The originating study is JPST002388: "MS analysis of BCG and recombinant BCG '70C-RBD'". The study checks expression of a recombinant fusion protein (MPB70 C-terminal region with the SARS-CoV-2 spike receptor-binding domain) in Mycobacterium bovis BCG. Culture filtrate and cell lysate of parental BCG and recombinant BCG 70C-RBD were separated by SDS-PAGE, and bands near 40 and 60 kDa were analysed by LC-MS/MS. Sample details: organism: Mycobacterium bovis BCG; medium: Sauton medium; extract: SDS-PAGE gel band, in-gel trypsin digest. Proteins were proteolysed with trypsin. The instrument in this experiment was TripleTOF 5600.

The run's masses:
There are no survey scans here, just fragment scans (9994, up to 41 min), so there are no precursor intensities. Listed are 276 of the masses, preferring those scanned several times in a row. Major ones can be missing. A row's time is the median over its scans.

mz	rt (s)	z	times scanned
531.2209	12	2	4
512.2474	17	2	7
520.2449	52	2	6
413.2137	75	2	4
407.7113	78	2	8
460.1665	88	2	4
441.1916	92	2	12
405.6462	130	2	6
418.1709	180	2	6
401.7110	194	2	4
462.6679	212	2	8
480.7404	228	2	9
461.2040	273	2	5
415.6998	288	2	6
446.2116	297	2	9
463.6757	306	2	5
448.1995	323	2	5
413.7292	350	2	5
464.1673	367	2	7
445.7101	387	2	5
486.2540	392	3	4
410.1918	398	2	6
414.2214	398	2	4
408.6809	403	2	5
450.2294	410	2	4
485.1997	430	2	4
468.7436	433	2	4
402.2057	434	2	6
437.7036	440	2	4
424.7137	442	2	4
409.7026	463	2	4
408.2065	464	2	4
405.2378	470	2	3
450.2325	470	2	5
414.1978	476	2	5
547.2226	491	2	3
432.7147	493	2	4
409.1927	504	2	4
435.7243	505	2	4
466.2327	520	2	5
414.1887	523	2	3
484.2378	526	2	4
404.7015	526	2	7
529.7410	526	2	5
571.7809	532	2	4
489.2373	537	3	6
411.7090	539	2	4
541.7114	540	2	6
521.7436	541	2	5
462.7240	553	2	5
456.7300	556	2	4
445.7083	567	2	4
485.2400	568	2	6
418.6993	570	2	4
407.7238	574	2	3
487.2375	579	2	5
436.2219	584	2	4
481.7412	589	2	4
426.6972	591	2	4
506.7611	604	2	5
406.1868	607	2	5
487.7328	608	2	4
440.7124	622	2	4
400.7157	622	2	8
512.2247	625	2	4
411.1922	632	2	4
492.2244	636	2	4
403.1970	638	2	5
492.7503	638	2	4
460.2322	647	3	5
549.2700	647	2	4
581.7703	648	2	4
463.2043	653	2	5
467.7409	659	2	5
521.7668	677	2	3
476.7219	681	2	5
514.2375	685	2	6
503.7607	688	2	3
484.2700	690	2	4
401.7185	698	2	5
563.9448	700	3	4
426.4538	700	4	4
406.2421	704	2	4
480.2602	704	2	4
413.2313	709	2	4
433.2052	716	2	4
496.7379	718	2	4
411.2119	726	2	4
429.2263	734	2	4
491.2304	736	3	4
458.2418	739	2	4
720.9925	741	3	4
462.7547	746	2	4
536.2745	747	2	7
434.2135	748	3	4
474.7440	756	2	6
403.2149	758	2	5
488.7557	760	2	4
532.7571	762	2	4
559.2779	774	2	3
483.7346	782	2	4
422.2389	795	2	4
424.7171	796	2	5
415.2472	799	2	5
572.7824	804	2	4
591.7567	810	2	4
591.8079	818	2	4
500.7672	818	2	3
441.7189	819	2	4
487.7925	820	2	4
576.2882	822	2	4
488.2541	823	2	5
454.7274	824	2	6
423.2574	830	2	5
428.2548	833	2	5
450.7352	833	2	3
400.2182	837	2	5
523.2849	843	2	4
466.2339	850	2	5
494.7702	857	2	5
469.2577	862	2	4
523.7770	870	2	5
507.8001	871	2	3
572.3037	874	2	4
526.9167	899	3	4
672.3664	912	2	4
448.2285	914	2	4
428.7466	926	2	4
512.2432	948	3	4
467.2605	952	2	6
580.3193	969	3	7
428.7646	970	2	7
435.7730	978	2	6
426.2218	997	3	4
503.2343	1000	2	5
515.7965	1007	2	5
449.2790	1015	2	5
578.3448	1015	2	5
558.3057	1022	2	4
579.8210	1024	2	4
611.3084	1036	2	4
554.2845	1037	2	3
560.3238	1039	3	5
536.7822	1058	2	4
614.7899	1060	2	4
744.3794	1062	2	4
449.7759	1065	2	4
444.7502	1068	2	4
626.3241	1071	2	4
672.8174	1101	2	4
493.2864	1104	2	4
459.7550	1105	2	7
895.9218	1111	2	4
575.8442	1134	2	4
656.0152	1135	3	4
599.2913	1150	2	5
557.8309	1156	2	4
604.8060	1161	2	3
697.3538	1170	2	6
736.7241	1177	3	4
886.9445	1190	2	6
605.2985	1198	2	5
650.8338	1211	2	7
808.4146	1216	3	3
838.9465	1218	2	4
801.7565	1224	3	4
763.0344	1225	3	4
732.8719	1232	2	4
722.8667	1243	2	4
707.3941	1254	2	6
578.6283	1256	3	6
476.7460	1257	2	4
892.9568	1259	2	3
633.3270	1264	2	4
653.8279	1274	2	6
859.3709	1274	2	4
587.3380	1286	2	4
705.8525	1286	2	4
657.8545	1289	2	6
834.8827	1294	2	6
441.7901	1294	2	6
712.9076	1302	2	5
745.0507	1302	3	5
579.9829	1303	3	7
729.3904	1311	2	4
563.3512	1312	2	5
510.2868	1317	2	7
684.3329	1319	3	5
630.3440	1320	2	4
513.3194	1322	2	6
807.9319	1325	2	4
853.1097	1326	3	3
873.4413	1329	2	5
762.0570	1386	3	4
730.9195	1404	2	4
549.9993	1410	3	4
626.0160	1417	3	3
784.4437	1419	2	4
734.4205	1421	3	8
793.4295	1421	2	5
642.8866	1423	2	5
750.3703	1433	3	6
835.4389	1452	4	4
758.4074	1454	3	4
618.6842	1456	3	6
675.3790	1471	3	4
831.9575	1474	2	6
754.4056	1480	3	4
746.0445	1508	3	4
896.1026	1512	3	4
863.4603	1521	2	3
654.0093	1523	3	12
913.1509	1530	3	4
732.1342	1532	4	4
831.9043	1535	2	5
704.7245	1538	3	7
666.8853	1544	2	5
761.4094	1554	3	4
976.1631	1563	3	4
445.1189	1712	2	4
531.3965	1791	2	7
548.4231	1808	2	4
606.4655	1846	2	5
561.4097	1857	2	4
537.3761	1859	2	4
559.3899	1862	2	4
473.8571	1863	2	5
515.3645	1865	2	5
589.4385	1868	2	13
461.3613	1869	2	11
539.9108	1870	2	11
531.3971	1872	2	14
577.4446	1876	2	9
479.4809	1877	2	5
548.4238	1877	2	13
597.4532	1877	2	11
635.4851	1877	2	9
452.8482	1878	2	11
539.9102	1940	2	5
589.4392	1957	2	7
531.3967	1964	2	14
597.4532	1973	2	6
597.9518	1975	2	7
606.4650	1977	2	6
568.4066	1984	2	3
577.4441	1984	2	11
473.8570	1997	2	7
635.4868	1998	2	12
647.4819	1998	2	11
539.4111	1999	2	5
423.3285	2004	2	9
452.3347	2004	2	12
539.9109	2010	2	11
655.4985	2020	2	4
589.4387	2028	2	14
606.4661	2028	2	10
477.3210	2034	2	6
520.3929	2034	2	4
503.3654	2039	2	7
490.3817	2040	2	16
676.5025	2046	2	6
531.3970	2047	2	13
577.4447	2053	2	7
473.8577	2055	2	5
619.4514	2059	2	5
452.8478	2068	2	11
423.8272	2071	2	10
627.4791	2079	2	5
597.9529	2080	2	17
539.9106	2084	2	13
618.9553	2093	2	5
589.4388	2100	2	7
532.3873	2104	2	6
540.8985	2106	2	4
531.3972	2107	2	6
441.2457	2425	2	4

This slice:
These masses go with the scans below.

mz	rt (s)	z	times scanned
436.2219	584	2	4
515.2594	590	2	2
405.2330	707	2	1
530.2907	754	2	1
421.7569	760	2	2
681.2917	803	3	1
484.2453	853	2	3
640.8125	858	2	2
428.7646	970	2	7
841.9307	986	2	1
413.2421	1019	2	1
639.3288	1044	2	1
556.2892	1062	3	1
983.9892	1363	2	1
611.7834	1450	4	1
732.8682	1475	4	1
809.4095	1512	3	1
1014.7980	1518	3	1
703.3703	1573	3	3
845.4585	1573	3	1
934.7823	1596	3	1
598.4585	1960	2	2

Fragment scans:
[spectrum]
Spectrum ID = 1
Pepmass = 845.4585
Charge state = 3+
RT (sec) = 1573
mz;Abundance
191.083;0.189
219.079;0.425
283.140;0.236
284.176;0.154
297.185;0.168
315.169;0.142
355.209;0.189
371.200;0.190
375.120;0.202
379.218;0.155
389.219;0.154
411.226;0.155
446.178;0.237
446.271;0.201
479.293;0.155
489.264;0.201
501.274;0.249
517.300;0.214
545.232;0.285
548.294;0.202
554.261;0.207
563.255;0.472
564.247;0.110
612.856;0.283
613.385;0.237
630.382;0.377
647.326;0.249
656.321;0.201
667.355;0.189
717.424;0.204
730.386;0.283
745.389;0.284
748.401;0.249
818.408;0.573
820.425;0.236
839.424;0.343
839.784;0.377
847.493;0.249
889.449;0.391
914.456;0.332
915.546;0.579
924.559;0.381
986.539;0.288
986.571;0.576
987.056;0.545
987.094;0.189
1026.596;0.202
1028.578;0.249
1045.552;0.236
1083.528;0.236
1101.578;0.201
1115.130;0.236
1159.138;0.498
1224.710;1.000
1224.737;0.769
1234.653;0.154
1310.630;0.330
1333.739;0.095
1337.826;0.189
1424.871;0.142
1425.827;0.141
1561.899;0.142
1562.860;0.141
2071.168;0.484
Assignment: M[Oxidation]ASSAVPEALHSIPVIAVDIAAVTR
How sure: firm
Other candidates: none found
Peak assignments: a2 191.083, b2 219.079, b4-H2O 375.120, internal-PEAL 411.226, b5-H2O 446.178, y4 446.271, y5 517.300, b6-H2O 545.232, b6 563.255, y12²⁺ 612.856, y6-NH3 613.385, y6 630.382, p-H2O³⁺ 839.424, p-NH3³⁺ 839.784, y9 915.546, y19²⁺ 986.571, y19²⁺ iso1 987.056, y10 1028.578, y22²⁺ 1115.130, y12 1224.737, b13 1310.630, y13 1337.826, y14 1424.871, y15 1561.899, y20 2071.168

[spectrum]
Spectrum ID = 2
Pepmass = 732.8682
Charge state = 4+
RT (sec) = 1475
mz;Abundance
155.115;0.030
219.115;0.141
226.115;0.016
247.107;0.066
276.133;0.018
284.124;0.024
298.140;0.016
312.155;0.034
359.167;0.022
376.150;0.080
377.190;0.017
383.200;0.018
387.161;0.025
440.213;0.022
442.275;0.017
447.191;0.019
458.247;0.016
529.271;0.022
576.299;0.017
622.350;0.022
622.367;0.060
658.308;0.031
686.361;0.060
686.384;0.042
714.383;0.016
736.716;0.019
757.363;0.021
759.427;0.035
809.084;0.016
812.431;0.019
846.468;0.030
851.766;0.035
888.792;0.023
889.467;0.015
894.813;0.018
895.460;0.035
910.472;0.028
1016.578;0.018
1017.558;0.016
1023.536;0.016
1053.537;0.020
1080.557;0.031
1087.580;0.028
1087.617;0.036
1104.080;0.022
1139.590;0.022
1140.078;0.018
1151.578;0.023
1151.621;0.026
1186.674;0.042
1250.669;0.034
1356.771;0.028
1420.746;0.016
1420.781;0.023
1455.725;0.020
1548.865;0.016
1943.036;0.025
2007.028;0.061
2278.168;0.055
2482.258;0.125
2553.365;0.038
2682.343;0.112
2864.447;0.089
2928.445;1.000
Assignment: M[Oxidation]VEAGFATVEDVDKAVVAGLSHPM[Oxidation]GPLR
How sure: firm
Other candidates: none found
Peak assignments: a2 219.115, b2 247.107, internal-AGF 276.133, b3-CH4SO 312.155, b3 376.150, b5-CH4SO 440.213, y4 442.275, b4 447.191, y11²⁺ 576.299, y6-CH4SO 622.367, b7-CH4SO 658.308, y6 686.361, y7-CH4SO 759.427, y23³⁺ 809.084, y25³⁺ 851.766, y26³⁺ 894.813, y8 910.472, y9 1023.536, b21²⁺ 1053.537, y10 1080.557, y21²⁺ 1104.080, y22²⁺ 1139.590, y22²⁺ iso1 1140.078, y11 1151.578, y12-CH4SO 1186.674, y12 1250.669, y14-CH4SO 1356.771, y14 1420.781, y15 1548.865, y19-CH4SO 1943.036, y19 2007.028, y22 2278.168, y24 2482.258, y25 2553.365, y26 2682.343, p 2928.445

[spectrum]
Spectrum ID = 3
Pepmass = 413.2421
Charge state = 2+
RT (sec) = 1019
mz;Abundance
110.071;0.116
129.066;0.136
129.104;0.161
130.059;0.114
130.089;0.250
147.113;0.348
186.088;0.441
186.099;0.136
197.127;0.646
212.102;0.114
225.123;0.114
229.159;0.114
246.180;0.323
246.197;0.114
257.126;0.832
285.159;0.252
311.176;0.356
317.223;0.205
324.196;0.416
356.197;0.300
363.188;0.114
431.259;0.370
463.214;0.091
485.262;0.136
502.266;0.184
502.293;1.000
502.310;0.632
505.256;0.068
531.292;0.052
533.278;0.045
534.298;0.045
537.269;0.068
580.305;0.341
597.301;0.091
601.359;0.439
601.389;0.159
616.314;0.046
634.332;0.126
Assignment: [Gln->pyro-Glu]-QIVANAVK
How sure: good
Other candidates: none found
Peak assignments: y1-H2O 129.104, y1-NH3 130.089, y1 147.113, internal-AN 186.088, a2 197.127, b2 225.123, y2-NH3 229.159, y2 246.180, internal-ANA 257.126, internal-VAN 285.159, y3 317.223, b3 324.196, internal-VANA 356.197, y4 431.259, y5-NH3 485.262, y5 502.293, b6 580.305, y6 601.359

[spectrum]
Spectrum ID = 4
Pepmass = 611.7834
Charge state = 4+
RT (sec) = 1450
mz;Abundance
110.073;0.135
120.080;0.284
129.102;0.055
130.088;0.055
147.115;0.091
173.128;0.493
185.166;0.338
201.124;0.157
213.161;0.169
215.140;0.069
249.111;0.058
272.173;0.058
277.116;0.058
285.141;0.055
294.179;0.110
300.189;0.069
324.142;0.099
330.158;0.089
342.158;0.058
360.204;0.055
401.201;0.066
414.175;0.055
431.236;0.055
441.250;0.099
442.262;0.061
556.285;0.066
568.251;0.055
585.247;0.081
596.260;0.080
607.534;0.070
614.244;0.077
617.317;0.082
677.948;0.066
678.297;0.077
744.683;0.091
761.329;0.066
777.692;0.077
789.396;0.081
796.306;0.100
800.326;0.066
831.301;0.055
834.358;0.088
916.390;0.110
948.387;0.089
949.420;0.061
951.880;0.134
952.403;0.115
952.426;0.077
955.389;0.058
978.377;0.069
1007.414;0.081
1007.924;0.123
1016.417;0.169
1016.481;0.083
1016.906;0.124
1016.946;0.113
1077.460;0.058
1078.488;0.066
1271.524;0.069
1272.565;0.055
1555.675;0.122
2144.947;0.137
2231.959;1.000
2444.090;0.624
Assignment: IVSIEAFEHFGHENYDDFFK
How sure: firm
Other candidates: none found
Peak assignments: Imm-H 110.073, Imm-F 120.080, y1-H2O 129.102, y1-NH3 130.088, y1 147.115, internal-SI-CO 173.128, a2 185.166, internal-SI 201.124, b2 213.161, internal-FE 277.116, y2 294.179, b3 300.189, internal-HFG 342.158, internal-SIEA 401.201, internal-FEH 414.175, y3 441.250, y3 iso1 442.262, y4 556.285, p-NH3⁴⁺ 607.534, y16³⁺ 677.948, y18³⁺ 744.683, y19³⁺ 777.692, y6 834.358, y14²⁺ 916.390, y7 948.387, y15²⁺ 951.880, y16-H2O²⁺ 1007.414, y16-NH3²⁺ 1007.924, y16²⁺ 1016.417, y16²⁺ iso1 1016.906, y8 1077.460, y10 1271.524, y12 1555.675, y17 2144.947, y18 2231.959

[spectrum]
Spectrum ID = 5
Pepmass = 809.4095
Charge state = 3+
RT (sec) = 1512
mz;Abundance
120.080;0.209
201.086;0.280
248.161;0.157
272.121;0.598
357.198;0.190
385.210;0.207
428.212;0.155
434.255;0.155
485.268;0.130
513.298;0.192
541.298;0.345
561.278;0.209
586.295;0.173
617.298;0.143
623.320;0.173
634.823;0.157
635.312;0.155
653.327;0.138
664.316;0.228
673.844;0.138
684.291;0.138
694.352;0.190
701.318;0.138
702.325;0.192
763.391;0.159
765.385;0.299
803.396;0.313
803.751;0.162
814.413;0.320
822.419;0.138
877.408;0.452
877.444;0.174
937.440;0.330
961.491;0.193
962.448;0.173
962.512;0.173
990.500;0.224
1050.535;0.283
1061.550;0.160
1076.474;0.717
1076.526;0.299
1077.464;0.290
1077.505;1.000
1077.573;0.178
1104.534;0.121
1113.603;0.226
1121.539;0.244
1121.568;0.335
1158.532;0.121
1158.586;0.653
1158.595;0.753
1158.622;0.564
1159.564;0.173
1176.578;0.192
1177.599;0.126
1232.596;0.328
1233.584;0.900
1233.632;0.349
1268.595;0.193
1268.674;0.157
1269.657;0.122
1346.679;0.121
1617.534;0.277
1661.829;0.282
Assignment: LYQFAAAGDLAFPAINVN[Deamidated]DSVTK
How sure: good
Other candidates: none found
Peak assignments: Imm-F 120.080, y2 248.161, y4 434.255, b5 623.320, y12²⁺ 653.327, y6 664.316, b6 694.352, y7 763.391, b7 765.385, p-H2O³⁺ 803.396, p-NH3³⁺ 803.751, b8 822.419, y8 877.408, b9 937.440, y9 990.500, b10 1050.535, y10 1061.550, b11-NH3 1104.534, b11 1121.568, y11 1158.595, b12 1268.595, y16 1661.829

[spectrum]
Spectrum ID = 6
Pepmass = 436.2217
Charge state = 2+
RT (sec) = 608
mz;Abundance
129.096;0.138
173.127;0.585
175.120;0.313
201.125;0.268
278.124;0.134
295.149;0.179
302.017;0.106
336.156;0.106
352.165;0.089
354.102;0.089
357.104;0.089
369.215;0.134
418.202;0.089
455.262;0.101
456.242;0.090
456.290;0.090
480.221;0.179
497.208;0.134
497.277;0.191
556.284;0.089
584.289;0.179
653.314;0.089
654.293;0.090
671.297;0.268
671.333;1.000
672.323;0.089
Assignment: TVSSQGHR
How sure: firm
Other candidates: none found
Peak assignments: a2 173.127, y1 175.120, b2 201.125, y2-NH3 295.149, y6²⁺ 336.156, y3-NH3 352.165, y3 369.215, y4-NH3 480.221, y4 497.277, y5 584.289, y6-H2O 653.314, y6-NH3 654.293, y6 671.333

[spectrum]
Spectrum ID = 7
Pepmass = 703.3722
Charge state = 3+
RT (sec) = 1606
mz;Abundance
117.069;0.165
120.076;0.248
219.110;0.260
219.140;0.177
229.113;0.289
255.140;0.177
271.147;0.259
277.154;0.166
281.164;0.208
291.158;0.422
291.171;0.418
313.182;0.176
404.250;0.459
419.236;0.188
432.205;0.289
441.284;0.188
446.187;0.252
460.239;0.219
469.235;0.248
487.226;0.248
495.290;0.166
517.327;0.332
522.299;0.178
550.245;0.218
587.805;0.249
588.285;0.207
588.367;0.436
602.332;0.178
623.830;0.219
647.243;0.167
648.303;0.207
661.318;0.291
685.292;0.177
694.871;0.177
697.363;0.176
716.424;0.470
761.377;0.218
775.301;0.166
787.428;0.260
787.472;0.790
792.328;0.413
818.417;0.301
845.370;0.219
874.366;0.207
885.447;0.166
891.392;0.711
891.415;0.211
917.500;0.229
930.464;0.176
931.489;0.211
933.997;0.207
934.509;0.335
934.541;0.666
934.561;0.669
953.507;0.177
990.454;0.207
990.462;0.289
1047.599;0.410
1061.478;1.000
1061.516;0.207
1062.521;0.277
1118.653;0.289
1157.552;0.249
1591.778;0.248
Assignment: QDPHGEAGVVAIFAQALLSGK
How sure: firm
Other candidates: none found
Peak assignments: internal-FA 219.110, y3 291.171, internal-QAL 313.182, y4 404.250, b9²⁺ 446.187, b10-NH3²⁺ 487.226, y5 517.327, b12²⁺ 587.805, y6 588.367, b6-NH3 647.243, b13²⁺ 661.318, p-H2O³⁺ 697.363, y7 716.424, b8-NH3 775.301, y8 787.472, b8 792.328, b9-NH3 874.366, b9 891.392, y9-NH3 917.500, y9 934.541, b10 990.462, y10 1047.599, b11 1061.516, y11 1118.653, b12-NH3 1157.552, b16 1591.778

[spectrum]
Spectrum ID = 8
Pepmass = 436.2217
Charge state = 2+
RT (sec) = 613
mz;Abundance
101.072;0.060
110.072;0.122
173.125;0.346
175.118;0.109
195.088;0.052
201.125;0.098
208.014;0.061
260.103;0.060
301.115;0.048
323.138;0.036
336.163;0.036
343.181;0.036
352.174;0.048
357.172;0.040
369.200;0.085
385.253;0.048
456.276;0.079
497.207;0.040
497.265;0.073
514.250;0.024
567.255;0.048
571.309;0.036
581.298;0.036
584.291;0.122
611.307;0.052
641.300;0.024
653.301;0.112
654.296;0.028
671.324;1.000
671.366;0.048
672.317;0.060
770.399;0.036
Same precursor as scan 6 and at about the same time. The peaks in common include that scan's b2, y1, y4, y5, y6 and y6²⁺.
Assignment: TVSSQGHR
How sure: firm
Other candidates: none found
Peak assignments: Imm-Q 101.072, Imm-H 110.072, a2 173.125, y1 175.118, internal-GH 195.088, b2 201.125, y6²⁺ 336.163, y3-NH3 352.174, b4-H2O 357.172, y3 369.200, y4 497.265, y5-NH3 567.255, y5 584.291, y6-H2O 653.301, y6-NH3 654.296, y6 671.324, y6 iso1 672.317, y7 770.399

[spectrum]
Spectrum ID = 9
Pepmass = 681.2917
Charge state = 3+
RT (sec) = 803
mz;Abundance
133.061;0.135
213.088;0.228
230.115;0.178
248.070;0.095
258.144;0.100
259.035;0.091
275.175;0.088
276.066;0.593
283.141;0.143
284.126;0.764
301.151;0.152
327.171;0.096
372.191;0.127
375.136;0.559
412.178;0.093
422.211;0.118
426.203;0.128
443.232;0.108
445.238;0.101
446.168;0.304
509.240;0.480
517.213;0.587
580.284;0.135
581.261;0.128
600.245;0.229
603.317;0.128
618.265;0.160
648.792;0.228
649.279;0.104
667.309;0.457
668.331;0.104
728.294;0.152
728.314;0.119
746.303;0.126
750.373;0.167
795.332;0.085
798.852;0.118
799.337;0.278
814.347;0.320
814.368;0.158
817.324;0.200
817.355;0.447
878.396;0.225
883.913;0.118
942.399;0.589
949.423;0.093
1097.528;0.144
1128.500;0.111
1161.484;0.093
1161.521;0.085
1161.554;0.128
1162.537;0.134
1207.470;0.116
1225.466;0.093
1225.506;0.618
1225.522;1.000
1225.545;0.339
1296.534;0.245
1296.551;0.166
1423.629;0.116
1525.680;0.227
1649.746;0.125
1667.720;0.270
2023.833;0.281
Assignment: DC[Carbamidomethyl]VAATQAPDAGAM[Oxidation]SASM[Oxidation]QK
How sure: firm
Other candidates: none found
Peak assignments: internal-PD 213.088, internal-TQ 230.115, a2 248.070, y2-NH3 258.144, y2 275.175, b2 276.066, internal-ATQ-H2O 283.141, internal-APD 284.126, internal-ATQ 301.151, internal-AATQ 372.191, b3 375.136, internal-QAPD 412.178, y3 422.211, y4-CH4SO 445.238, b4 446.168, y4 509.240, b5 517.213, y5 580.284, b6-H2O 600.245, y6-CH4SO 603.317, b6 618.265, y13²⁺ 648.792, y6-H2O 649.279, y6 667.309, b7-H2O 728.294, b7 746.303, y16²⁺ 798.852, b8-H2O 799.337, y7 814.347, b8 817.355, y9-CH4SO 878.396, y18²⁺ 883.913, y9 942.399, y11 1128.500, y12-CH4SO 1161.521, y12-H2O 1207.470, y12 1225.522, y13 1296.551, y15 1525.680, y17-H2O 1649.746, y17 1667.720

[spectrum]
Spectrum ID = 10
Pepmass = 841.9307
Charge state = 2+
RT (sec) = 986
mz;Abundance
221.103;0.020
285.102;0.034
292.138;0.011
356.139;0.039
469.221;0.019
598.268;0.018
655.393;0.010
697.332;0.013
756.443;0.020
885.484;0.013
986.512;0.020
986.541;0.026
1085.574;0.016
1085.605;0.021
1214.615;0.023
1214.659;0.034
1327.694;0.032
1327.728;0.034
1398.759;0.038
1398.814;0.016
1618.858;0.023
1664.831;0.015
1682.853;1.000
Assignment: M[Oxidation]HAIEVTETGGPGVLR
How sure: firm
Other candidates: none found
Peak assignments: b2-CH4SO 221.103, b2 285.102, b3-CH4SO 292.138, b3 356.139, b4 469.221, b5 598.268, y7 655.393, b6 697.332, y8 756.443, y9 885.484, y10 986.512, y11 1085.605, y12 1214.659, y13 1327.728, y14 1398.759, p 1682.853

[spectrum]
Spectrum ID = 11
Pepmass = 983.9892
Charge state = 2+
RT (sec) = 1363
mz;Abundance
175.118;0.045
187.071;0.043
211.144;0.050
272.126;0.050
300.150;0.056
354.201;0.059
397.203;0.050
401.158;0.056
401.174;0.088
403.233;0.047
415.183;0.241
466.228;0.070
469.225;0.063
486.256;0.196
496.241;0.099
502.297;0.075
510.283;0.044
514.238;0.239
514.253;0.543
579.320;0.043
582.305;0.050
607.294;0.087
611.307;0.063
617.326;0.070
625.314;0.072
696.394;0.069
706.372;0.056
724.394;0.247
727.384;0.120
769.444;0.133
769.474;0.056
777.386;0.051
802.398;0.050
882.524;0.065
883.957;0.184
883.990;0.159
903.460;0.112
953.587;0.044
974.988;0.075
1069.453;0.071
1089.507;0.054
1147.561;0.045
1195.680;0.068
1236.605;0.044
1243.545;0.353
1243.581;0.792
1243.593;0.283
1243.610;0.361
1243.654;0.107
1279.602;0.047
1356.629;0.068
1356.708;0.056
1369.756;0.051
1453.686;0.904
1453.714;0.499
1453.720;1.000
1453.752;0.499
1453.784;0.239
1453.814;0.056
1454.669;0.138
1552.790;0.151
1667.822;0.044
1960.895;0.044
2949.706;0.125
Assignment: GELDVPLPGGETANDVLDR
How sure: firm
Other candidates: none found
Peak assignments: y1 175.118, b2 187.071, y2-H2O 272.126, b3 300.150, y3 403.233, b4 415.183, a5 486.256, b5-H2O 496.241, y4 502.297, b5 514.253, b6 611.307, y5 617.326, a7 696.394, b7-H2O 706.372, b7 724.394, y14²⁺ 727.384, y7 802.398, y8 903.460, p-H2O²⁺ 974.988, y10 1089.507, b12-H2O 1147.561, b13 1236.605, y12 1243.593, y13 1356.708, y14 1453.720, y15 1552.790, y16 1667.822

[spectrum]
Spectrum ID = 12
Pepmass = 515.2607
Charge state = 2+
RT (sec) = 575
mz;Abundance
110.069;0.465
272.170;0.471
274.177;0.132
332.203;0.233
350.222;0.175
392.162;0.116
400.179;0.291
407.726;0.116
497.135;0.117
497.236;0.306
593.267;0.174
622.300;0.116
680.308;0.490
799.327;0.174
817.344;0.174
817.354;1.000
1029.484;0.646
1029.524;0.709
Assignment: LVHSGQC[Carbamidomethyl]TK
How sure: good
Other candidates: none found
Peak assignments: Imm-H 110.069, b3-H2O 332.203, b3 350.222, y7-H2O²⁺ 400.179, y5 593.267, y6 680.308, y7-H2O 799.327, y7 817.354, p 1029.524

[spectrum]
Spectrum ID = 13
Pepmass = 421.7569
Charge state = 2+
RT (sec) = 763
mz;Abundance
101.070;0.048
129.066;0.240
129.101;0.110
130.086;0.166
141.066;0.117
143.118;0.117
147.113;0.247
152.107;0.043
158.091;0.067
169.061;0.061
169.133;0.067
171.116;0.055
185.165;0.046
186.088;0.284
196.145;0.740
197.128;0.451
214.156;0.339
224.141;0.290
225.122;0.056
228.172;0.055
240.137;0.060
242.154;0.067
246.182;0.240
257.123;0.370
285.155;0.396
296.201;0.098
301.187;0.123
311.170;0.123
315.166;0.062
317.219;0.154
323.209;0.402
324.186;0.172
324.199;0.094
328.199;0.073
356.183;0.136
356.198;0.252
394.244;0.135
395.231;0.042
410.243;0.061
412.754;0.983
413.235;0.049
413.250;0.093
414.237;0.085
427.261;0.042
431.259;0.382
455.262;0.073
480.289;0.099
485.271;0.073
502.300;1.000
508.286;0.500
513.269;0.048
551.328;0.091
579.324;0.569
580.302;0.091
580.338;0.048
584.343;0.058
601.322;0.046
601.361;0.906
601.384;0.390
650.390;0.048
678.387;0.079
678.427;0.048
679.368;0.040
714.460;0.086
Against scan 3, the neutral mass is about 17.03 Da heavier. The peaks in common include scan 3's y1, y2, y3, y4, y5 and y6. Moved by the same mass: that scan's b2 to 242.154.
Assignment: QIVANAVK
How sure: firm
Other candidates: none found
Peak assignments: a1 101.070, y1-H2O 129.101, y1-NH3 130.086, internal-VA-CO 143.118, y1 147.113, internal-AN-CO 158.091, internal-VA 171.116, internal-AN 186.088, a2 214.156, b2-H2O 224.141, b2-NH3 225.122, y2-H2O 228.172, b2 242.154, y2 246.182, internal-ANA 257.123, internal-VAN 285.155, y6²⁺ 301.187, y3 317.219, b3-H2O 323.209, b3-NH3 324.186, internal-VANA 356.198, b4-H2O 394.244, b4-NH3 395.231, p-H2O²⁺ 412.754, p-NH3²⁺ 413.250, y4-NH3 414.237, y4 431.259, y5-NH3 485.271, y5 502.300, b5-H2O 508.286, b6-H2O 579.324, b6-NH3 580.302, y6-NH3 584.343, y6 601.361, b7-H2O 678.387, b7-NH3 679.368, y7 714.460

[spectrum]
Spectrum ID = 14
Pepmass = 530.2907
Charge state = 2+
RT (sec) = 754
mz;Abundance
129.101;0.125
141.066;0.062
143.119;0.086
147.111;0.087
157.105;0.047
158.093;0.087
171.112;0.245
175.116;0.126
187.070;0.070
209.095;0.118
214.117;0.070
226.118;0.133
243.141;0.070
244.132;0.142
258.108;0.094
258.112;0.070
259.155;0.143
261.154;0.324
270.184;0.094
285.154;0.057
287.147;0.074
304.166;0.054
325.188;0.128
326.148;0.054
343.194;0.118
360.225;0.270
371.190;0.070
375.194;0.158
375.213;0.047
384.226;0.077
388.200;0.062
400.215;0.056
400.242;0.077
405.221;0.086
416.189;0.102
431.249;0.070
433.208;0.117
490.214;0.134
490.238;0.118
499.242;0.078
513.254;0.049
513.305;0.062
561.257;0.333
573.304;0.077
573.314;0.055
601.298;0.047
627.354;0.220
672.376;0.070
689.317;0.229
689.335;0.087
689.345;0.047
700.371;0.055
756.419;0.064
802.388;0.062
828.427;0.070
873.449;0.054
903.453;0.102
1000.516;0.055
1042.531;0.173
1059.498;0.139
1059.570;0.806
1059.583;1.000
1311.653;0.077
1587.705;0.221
Assignment: RFEPAVQGR
How sure: good
Other candidates: none found
Peak assignments: y1-H2O 157.105, y1-NH3 158.093, y1 175.116, b2-NH3 287.147, b2 304.166, a3 405.221, b3-NH3 416.189, b3 433.208, b4-NH3 513.254, a5 573.304, b5 601.298, y6 627.354, a6 672.376, b6 700.371, y7 756.419, b7 828.427, y8 903.453
Likely also present: ADALQADAER (2+), giving b2 187.070, b3 258.108, b4 371.190, y3 375.194, y4 490.214, b5 499.242, y5 561.257, y6 689.317, y7 802.388

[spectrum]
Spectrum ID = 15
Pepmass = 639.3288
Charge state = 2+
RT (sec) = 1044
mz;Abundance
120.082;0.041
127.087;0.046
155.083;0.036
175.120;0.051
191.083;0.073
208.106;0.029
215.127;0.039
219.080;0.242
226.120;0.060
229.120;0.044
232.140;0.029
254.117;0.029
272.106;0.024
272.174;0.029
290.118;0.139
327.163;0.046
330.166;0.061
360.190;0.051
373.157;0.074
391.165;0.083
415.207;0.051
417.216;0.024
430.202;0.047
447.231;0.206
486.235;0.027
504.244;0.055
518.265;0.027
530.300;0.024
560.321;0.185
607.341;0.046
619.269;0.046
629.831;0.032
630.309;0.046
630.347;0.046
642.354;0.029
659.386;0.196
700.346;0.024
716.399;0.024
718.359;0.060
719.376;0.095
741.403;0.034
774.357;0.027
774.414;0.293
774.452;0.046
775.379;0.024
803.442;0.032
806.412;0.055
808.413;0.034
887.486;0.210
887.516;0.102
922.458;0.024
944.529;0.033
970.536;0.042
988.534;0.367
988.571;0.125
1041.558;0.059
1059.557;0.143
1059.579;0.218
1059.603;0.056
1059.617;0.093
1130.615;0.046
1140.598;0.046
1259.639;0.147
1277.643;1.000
Assignment: M[Oxidation]AATLDVISQGR
How sure: firm
Other candidates: none found
Peak assignments: b2-CH4SO 155.083, y1 175.120, a2 191.083, b2 219.080, b3-CH4SO 226.120, internal-LD 229.120, y2 232.140, b3-H2O 272.106, b3 290.118, b4-CH4SO 327.163, internal-TLD 330.166, y3 360.190, b4-H2O 373.157, b4 391.165, y4-NH3 430.202, y4 447.231, b5-H2O 486.235, b5 504.244, y10²⁺ 530.300, y5 560.321, b6 619.269, p-H2O²⁺ 630.309, y6-NH3 642.354, y6 659.386, b7-H2O 700.346, b7 718.359, y7 774.414, y8 887.486, y9-H2O 970.536, y9 988.534, y10-H2O 1041.558, y10 1059.579, y11 1130.615, p 1277.643

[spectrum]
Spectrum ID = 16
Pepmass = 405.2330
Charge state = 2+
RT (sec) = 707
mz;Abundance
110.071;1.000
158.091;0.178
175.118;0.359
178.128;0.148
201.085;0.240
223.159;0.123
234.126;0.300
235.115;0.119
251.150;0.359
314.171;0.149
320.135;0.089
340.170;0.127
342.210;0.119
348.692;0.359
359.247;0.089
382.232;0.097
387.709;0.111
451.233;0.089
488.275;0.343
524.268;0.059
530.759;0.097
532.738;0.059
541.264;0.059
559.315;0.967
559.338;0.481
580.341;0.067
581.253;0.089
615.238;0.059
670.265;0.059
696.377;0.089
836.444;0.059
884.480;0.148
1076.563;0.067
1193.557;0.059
Assignment: LHAELAR
How sure: firm
Other candidates: none found
Peak assignments: Imm-H 110.071, y1-NH3 158.091, y1 175.118, internal-AE 201.085, a2 223.159, b2 251.150, internal-AEL 314.171, y3-NH3 342.210, y6²⁺ 348.692, b4 451.233, y4 488.275, y5 559.315, y6 696.377

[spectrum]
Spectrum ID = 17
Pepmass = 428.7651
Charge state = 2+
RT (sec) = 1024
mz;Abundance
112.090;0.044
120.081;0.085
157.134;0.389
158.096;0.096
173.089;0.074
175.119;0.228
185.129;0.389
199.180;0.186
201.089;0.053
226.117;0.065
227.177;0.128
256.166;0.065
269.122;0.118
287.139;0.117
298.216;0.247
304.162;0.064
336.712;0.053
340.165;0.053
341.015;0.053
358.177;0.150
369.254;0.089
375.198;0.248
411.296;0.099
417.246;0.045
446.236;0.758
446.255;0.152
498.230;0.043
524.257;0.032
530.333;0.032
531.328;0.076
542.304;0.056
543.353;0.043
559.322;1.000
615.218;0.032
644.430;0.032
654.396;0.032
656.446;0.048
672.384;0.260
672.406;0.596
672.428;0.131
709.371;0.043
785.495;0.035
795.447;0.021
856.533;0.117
Assignment: ALILAAER
How sure: firm
Other candidates: none found
Peak assignments: Imm-R-NH3 112.090, a2 157.134, y1-NH3 158.096, internal-AE-CO 173.089, y1 175.119, b2 185.129, internal-LI-CO 199.180, internal-AE 201.089, internal-LI 227.177, internal-LAA 256.166, y2-NH3 287.139, b3 298.216, y2 304.162, y6²⁺ 336.712, y3-NH3 358.177, internal-ILAA 369.254, y3 375.198, b4 411.296, y4 446.236, y5-NH3 542.304, y5 559.322, y6-H2O 654.396, y6 672.406, y7 785.495, p 856.533

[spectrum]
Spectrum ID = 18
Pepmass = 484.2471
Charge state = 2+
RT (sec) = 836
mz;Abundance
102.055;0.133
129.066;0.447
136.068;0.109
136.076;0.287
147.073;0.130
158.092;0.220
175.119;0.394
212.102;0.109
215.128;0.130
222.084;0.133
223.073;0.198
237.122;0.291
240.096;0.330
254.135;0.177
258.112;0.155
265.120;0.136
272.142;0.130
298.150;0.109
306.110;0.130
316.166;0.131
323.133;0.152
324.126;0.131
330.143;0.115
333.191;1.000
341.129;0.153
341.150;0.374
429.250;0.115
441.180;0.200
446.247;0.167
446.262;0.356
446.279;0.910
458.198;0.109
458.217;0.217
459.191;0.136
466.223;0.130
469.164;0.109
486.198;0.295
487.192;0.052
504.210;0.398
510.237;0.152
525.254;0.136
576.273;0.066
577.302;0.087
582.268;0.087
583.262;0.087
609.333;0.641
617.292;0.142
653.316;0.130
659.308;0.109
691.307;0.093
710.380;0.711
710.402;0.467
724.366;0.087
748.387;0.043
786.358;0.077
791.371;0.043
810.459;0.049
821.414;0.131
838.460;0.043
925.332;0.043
Assignment: EQTYLGTR
How sure: firm
Other candidates: none found
Peak assignments: a1 102.055, Imm-Y 136.076, y1-NH3 158.092, y1 175.119, y4-NH3²⁺ 215.128, internal-TY-CO 237.122, b2-H2O 240.096, b2 258.112, internal-TY 265.120, y3-NH3 316.166, y3 333.191, b3-H2O 341.150, y4-NH3 429.250, y4 446.279, b4-H2O 504.210, y5 609.333, b5-H2O 617.292, y6 710.380, y7-NH3 821.414, y7 838.460

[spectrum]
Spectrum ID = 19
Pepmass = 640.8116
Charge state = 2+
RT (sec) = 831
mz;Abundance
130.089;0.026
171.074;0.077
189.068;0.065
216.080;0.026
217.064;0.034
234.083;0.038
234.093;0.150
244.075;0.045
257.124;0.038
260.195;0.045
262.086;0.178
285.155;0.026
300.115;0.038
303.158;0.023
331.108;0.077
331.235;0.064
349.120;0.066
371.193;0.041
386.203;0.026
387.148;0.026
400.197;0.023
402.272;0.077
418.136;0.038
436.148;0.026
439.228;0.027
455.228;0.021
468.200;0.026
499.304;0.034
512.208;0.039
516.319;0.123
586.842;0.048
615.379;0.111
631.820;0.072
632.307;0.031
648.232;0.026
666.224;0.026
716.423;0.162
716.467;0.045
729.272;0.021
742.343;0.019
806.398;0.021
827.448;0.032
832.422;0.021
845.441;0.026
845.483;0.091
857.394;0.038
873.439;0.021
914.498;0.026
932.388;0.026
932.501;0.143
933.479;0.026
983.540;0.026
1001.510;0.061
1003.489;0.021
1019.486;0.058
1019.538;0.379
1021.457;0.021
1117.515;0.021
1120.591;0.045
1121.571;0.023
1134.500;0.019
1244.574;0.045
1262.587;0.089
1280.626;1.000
Assignment: C[Carbamidomethyl]TSSETVNAAIK
How sure: firm
Other candidates: none found
Peak assignments: y1-NH3 130.089, a2 234.093, b2-H2O 244.075, internal-NAA 257.124, y2 260.195, b2 262.086, internal-VNA 285.155, b3-H2O 331.108, y3 331.235, b3 349.120, internal-TVNA 386.203, y4 402.272, b4-H2O 418.136, b4 436.148, y5-NH3 499.304, y5 516.319, y6 615.379, p-H2O²⁺ 631.820, p-NH3²⁺ 632.307, b6-H2O 648.232, b6 666.224, y7 716.423, y8-H2O 827.448, y8 845.483, y9-H2O 914.498, b9-H2O 932.388, y9 932.501, y10-H2O 1001.510, y10 1019.538, b10 1021.457, b11-NH3 1117.515, y11 1120.591, b11 1134.500, p 1280.626

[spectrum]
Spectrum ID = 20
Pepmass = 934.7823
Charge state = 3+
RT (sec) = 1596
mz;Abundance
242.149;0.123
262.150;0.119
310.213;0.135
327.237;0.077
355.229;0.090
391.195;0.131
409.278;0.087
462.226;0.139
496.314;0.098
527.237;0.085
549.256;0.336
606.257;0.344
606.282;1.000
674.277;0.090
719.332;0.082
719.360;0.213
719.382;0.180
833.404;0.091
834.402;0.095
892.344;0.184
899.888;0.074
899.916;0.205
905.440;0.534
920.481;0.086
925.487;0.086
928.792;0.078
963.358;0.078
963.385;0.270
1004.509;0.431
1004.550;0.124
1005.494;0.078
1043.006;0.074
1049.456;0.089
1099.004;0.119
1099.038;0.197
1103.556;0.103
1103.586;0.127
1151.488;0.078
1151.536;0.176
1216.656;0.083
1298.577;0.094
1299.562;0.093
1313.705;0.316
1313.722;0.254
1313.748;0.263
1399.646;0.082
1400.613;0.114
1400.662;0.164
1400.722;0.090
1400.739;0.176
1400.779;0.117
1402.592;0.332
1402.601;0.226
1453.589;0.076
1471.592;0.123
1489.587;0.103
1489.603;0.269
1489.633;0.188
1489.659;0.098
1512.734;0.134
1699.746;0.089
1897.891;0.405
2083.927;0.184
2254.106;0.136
Assignment: PQEGFDAM[Oxidation]APENVSPLVVWLGSAESR
How sure: firm
Other candidates: none found
Peak assignments: y2 262.150, internal-PLV 310.213, y3 391.195, internal-PLVV 409.278, y4 462.226, internal-PENVS 527.237, y5 549.256, y6 606.282, b6 674.277, y7 719.360, b8 892.344, y8 905.440, y17²⁺ 920.481, p-H2O³⁺ 928.792, b9 963.385, y9 1004.509, y10 1103.586, y11 1216.656, y12 1313.722, y13 1400.739, b13 1402.592, b14-H2O 1471.592, b14 1489.633, b16 1699.746, b18 1897.891, b19 2083.927, b21 2254.106

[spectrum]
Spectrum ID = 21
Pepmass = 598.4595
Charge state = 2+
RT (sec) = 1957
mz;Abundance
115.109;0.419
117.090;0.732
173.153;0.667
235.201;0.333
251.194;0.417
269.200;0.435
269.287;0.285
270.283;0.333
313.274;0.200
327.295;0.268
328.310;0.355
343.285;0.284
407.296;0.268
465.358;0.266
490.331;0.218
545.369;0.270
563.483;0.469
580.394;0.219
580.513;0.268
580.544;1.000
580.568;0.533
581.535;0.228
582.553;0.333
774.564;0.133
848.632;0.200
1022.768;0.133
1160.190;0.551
Assignment: no reliable match

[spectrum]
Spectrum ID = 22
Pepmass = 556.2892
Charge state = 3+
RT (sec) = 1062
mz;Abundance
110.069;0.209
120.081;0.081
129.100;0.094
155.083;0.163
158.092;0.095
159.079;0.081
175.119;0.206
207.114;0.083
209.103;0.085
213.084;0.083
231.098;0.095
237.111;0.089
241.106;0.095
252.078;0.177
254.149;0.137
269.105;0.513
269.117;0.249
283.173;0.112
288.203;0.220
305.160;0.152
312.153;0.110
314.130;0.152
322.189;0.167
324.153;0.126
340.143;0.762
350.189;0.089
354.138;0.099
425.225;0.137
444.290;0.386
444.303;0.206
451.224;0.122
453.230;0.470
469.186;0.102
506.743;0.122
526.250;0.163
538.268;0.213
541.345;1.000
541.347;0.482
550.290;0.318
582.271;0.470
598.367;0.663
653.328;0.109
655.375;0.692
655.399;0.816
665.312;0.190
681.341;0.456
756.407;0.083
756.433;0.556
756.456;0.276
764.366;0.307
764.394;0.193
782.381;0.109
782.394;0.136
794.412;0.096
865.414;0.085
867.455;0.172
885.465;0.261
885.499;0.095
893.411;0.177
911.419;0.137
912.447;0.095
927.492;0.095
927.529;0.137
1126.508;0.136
Against scan 10, the neutral mass is about 16.00 Da lighter. Recurring here: that scan's y7, y8 and y9. Moved by the same mass: that scan's b2 to 269.105, b3 to 340.143, b4 to 453.230, b5 to 582.271, b6 to 681.341.
Assignment: MHAIEVTETGGPGVLR
How sure: firm
Other candidates: none found
Peak assignments: Imm-H 110.069, internal-GP 155.083, y1-NH3 158.092, internal-TG 159.079, y1 175.119, internal-HA 209.103, internal-TE-H2O 213.084, internal-TE 231.098, a2 241.106, internal-PGV 254.149, b2 269.105, y2 288.203, a3 312.153, internal-HAI 322.189, b3 340.143, y4 444.290, internal-HAIE 451.224, b4 453.230, b9²⁺ 506.743, b10-H2O²⁺ 526.250, y5 541.345, p-H2O³⁺ 550.290, b5 582.271, y6 598.367, y13-H2O²⁺ 655.375, y7 655.399, b6 681.341, y8 756.433, b7-H2O 764.366, b7 782.381, y9-H2O 867.455, y9 885.465, b8-H2O 893.411, b8 911.419, b11 1126.508

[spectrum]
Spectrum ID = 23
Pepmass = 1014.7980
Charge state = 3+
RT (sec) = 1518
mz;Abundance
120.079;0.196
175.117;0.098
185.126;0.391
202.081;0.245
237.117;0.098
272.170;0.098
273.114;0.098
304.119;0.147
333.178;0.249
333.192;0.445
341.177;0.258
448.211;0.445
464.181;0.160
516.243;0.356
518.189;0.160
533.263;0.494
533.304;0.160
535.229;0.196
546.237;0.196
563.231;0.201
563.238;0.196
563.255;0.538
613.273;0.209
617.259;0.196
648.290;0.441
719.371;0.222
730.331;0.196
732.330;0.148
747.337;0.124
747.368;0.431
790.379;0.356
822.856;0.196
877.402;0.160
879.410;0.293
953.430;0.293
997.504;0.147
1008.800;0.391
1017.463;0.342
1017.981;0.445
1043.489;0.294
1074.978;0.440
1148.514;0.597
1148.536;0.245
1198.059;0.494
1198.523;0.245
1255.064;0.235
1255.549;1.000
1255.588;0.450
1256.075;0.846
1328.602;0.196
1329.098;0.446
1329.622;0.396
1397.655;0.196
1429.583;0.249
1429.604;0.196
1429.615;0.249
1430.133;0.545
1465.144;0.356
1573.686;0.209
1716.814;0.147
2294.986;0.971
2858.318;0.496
Assignment: IASNFDVFDFELAAEHM[Oxidation]DALGGLN[Deamidated]DGTR
How sure: firm
Other candidates: none found
Peak assignments: Imm-F 120.079, y1 175.117, b2 185.126, internal-SN 202.081, b3 272.170, y5-H2O²⁺ 273.114, y3 333.192, y4 448.211, internal-SNFD 464.181, b5-NH3 516.243, b5 533.263, y5-NH3 546.237, y5 563.238, b6 648.290, a7 719.371, b7-NH3 730.331, b7 747.368, y8 790.379, y16²⁺ 822.856, b8-NH3 877.402, y17²⁺ 879.410, y26³⁺ 953.430, p-H2O³⁺ 1008.800, y19²⁺ 1017.463, y19²⁺ iso1 1017.981, y20²⁺ 1074.978, y21²⁺ 1148.514, y22²⁺ 1198.059, y23²⁺ 1255.549, y24²⁺ 1329.098, y26²⁺ 1429.615, y26²⁺ iso1 1430.133, y27²⁺ 1465.144, y15 1573.686, y26 2858.318

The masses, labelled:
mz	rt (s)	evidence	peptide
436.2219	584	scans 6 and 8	TVSSQGHR
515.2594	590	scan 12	LVHSGQC[Carbamidomethyl]TK
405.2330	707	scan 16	LHAELAR
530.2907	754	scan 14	RFEPAVQGR
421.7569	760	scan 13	QIVANAVK
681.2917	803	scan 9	DC[Carbamidomethyl]VAATQAPDAGAM[Oxidation]SASM[Oxidation]QK
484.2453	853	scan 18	EQTYLGTR
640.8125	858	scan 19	C[Carbamidomethyl]TSSETVNAAIK
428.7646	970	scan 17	ALILAAER
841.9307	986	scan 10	M[Oxidation]HAIEVTETGGPGVLR
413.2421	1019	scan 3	[Gln->pyro-Glu]-QIVANAVK
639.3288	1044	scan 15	M[Oxidation]AATLDVISQGR
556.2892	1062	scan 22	MHAIEVTETGGPGVLR
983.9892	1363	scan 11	GELDVPLPGGETANDVLDR
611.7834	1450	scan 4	IVSIEAFEHFGHENYDDFFK
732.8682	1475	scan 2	M[Oxidation]VEAGFATVEDVDKAVVAGLSHPM[Oxidation]GPLR
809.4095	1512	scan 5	LYQFAAAGDLAFPAINVN[Deamidated]DSVTK
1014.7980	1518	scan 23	IASNFDVFDFELAAEHM[Oxidation]DALGGLN[Deamidated]DGTR
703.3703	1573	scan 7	QDPHGEAGVVAIFAQALLSGK
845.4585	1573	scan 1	M[Oxidation]ASSAVPEALHSIPVIAVDIAAVTR
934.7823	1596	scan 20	PQEGFDAM[Oxidation]APENVSPLVVWLGSAESR
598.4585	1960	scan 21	not assigned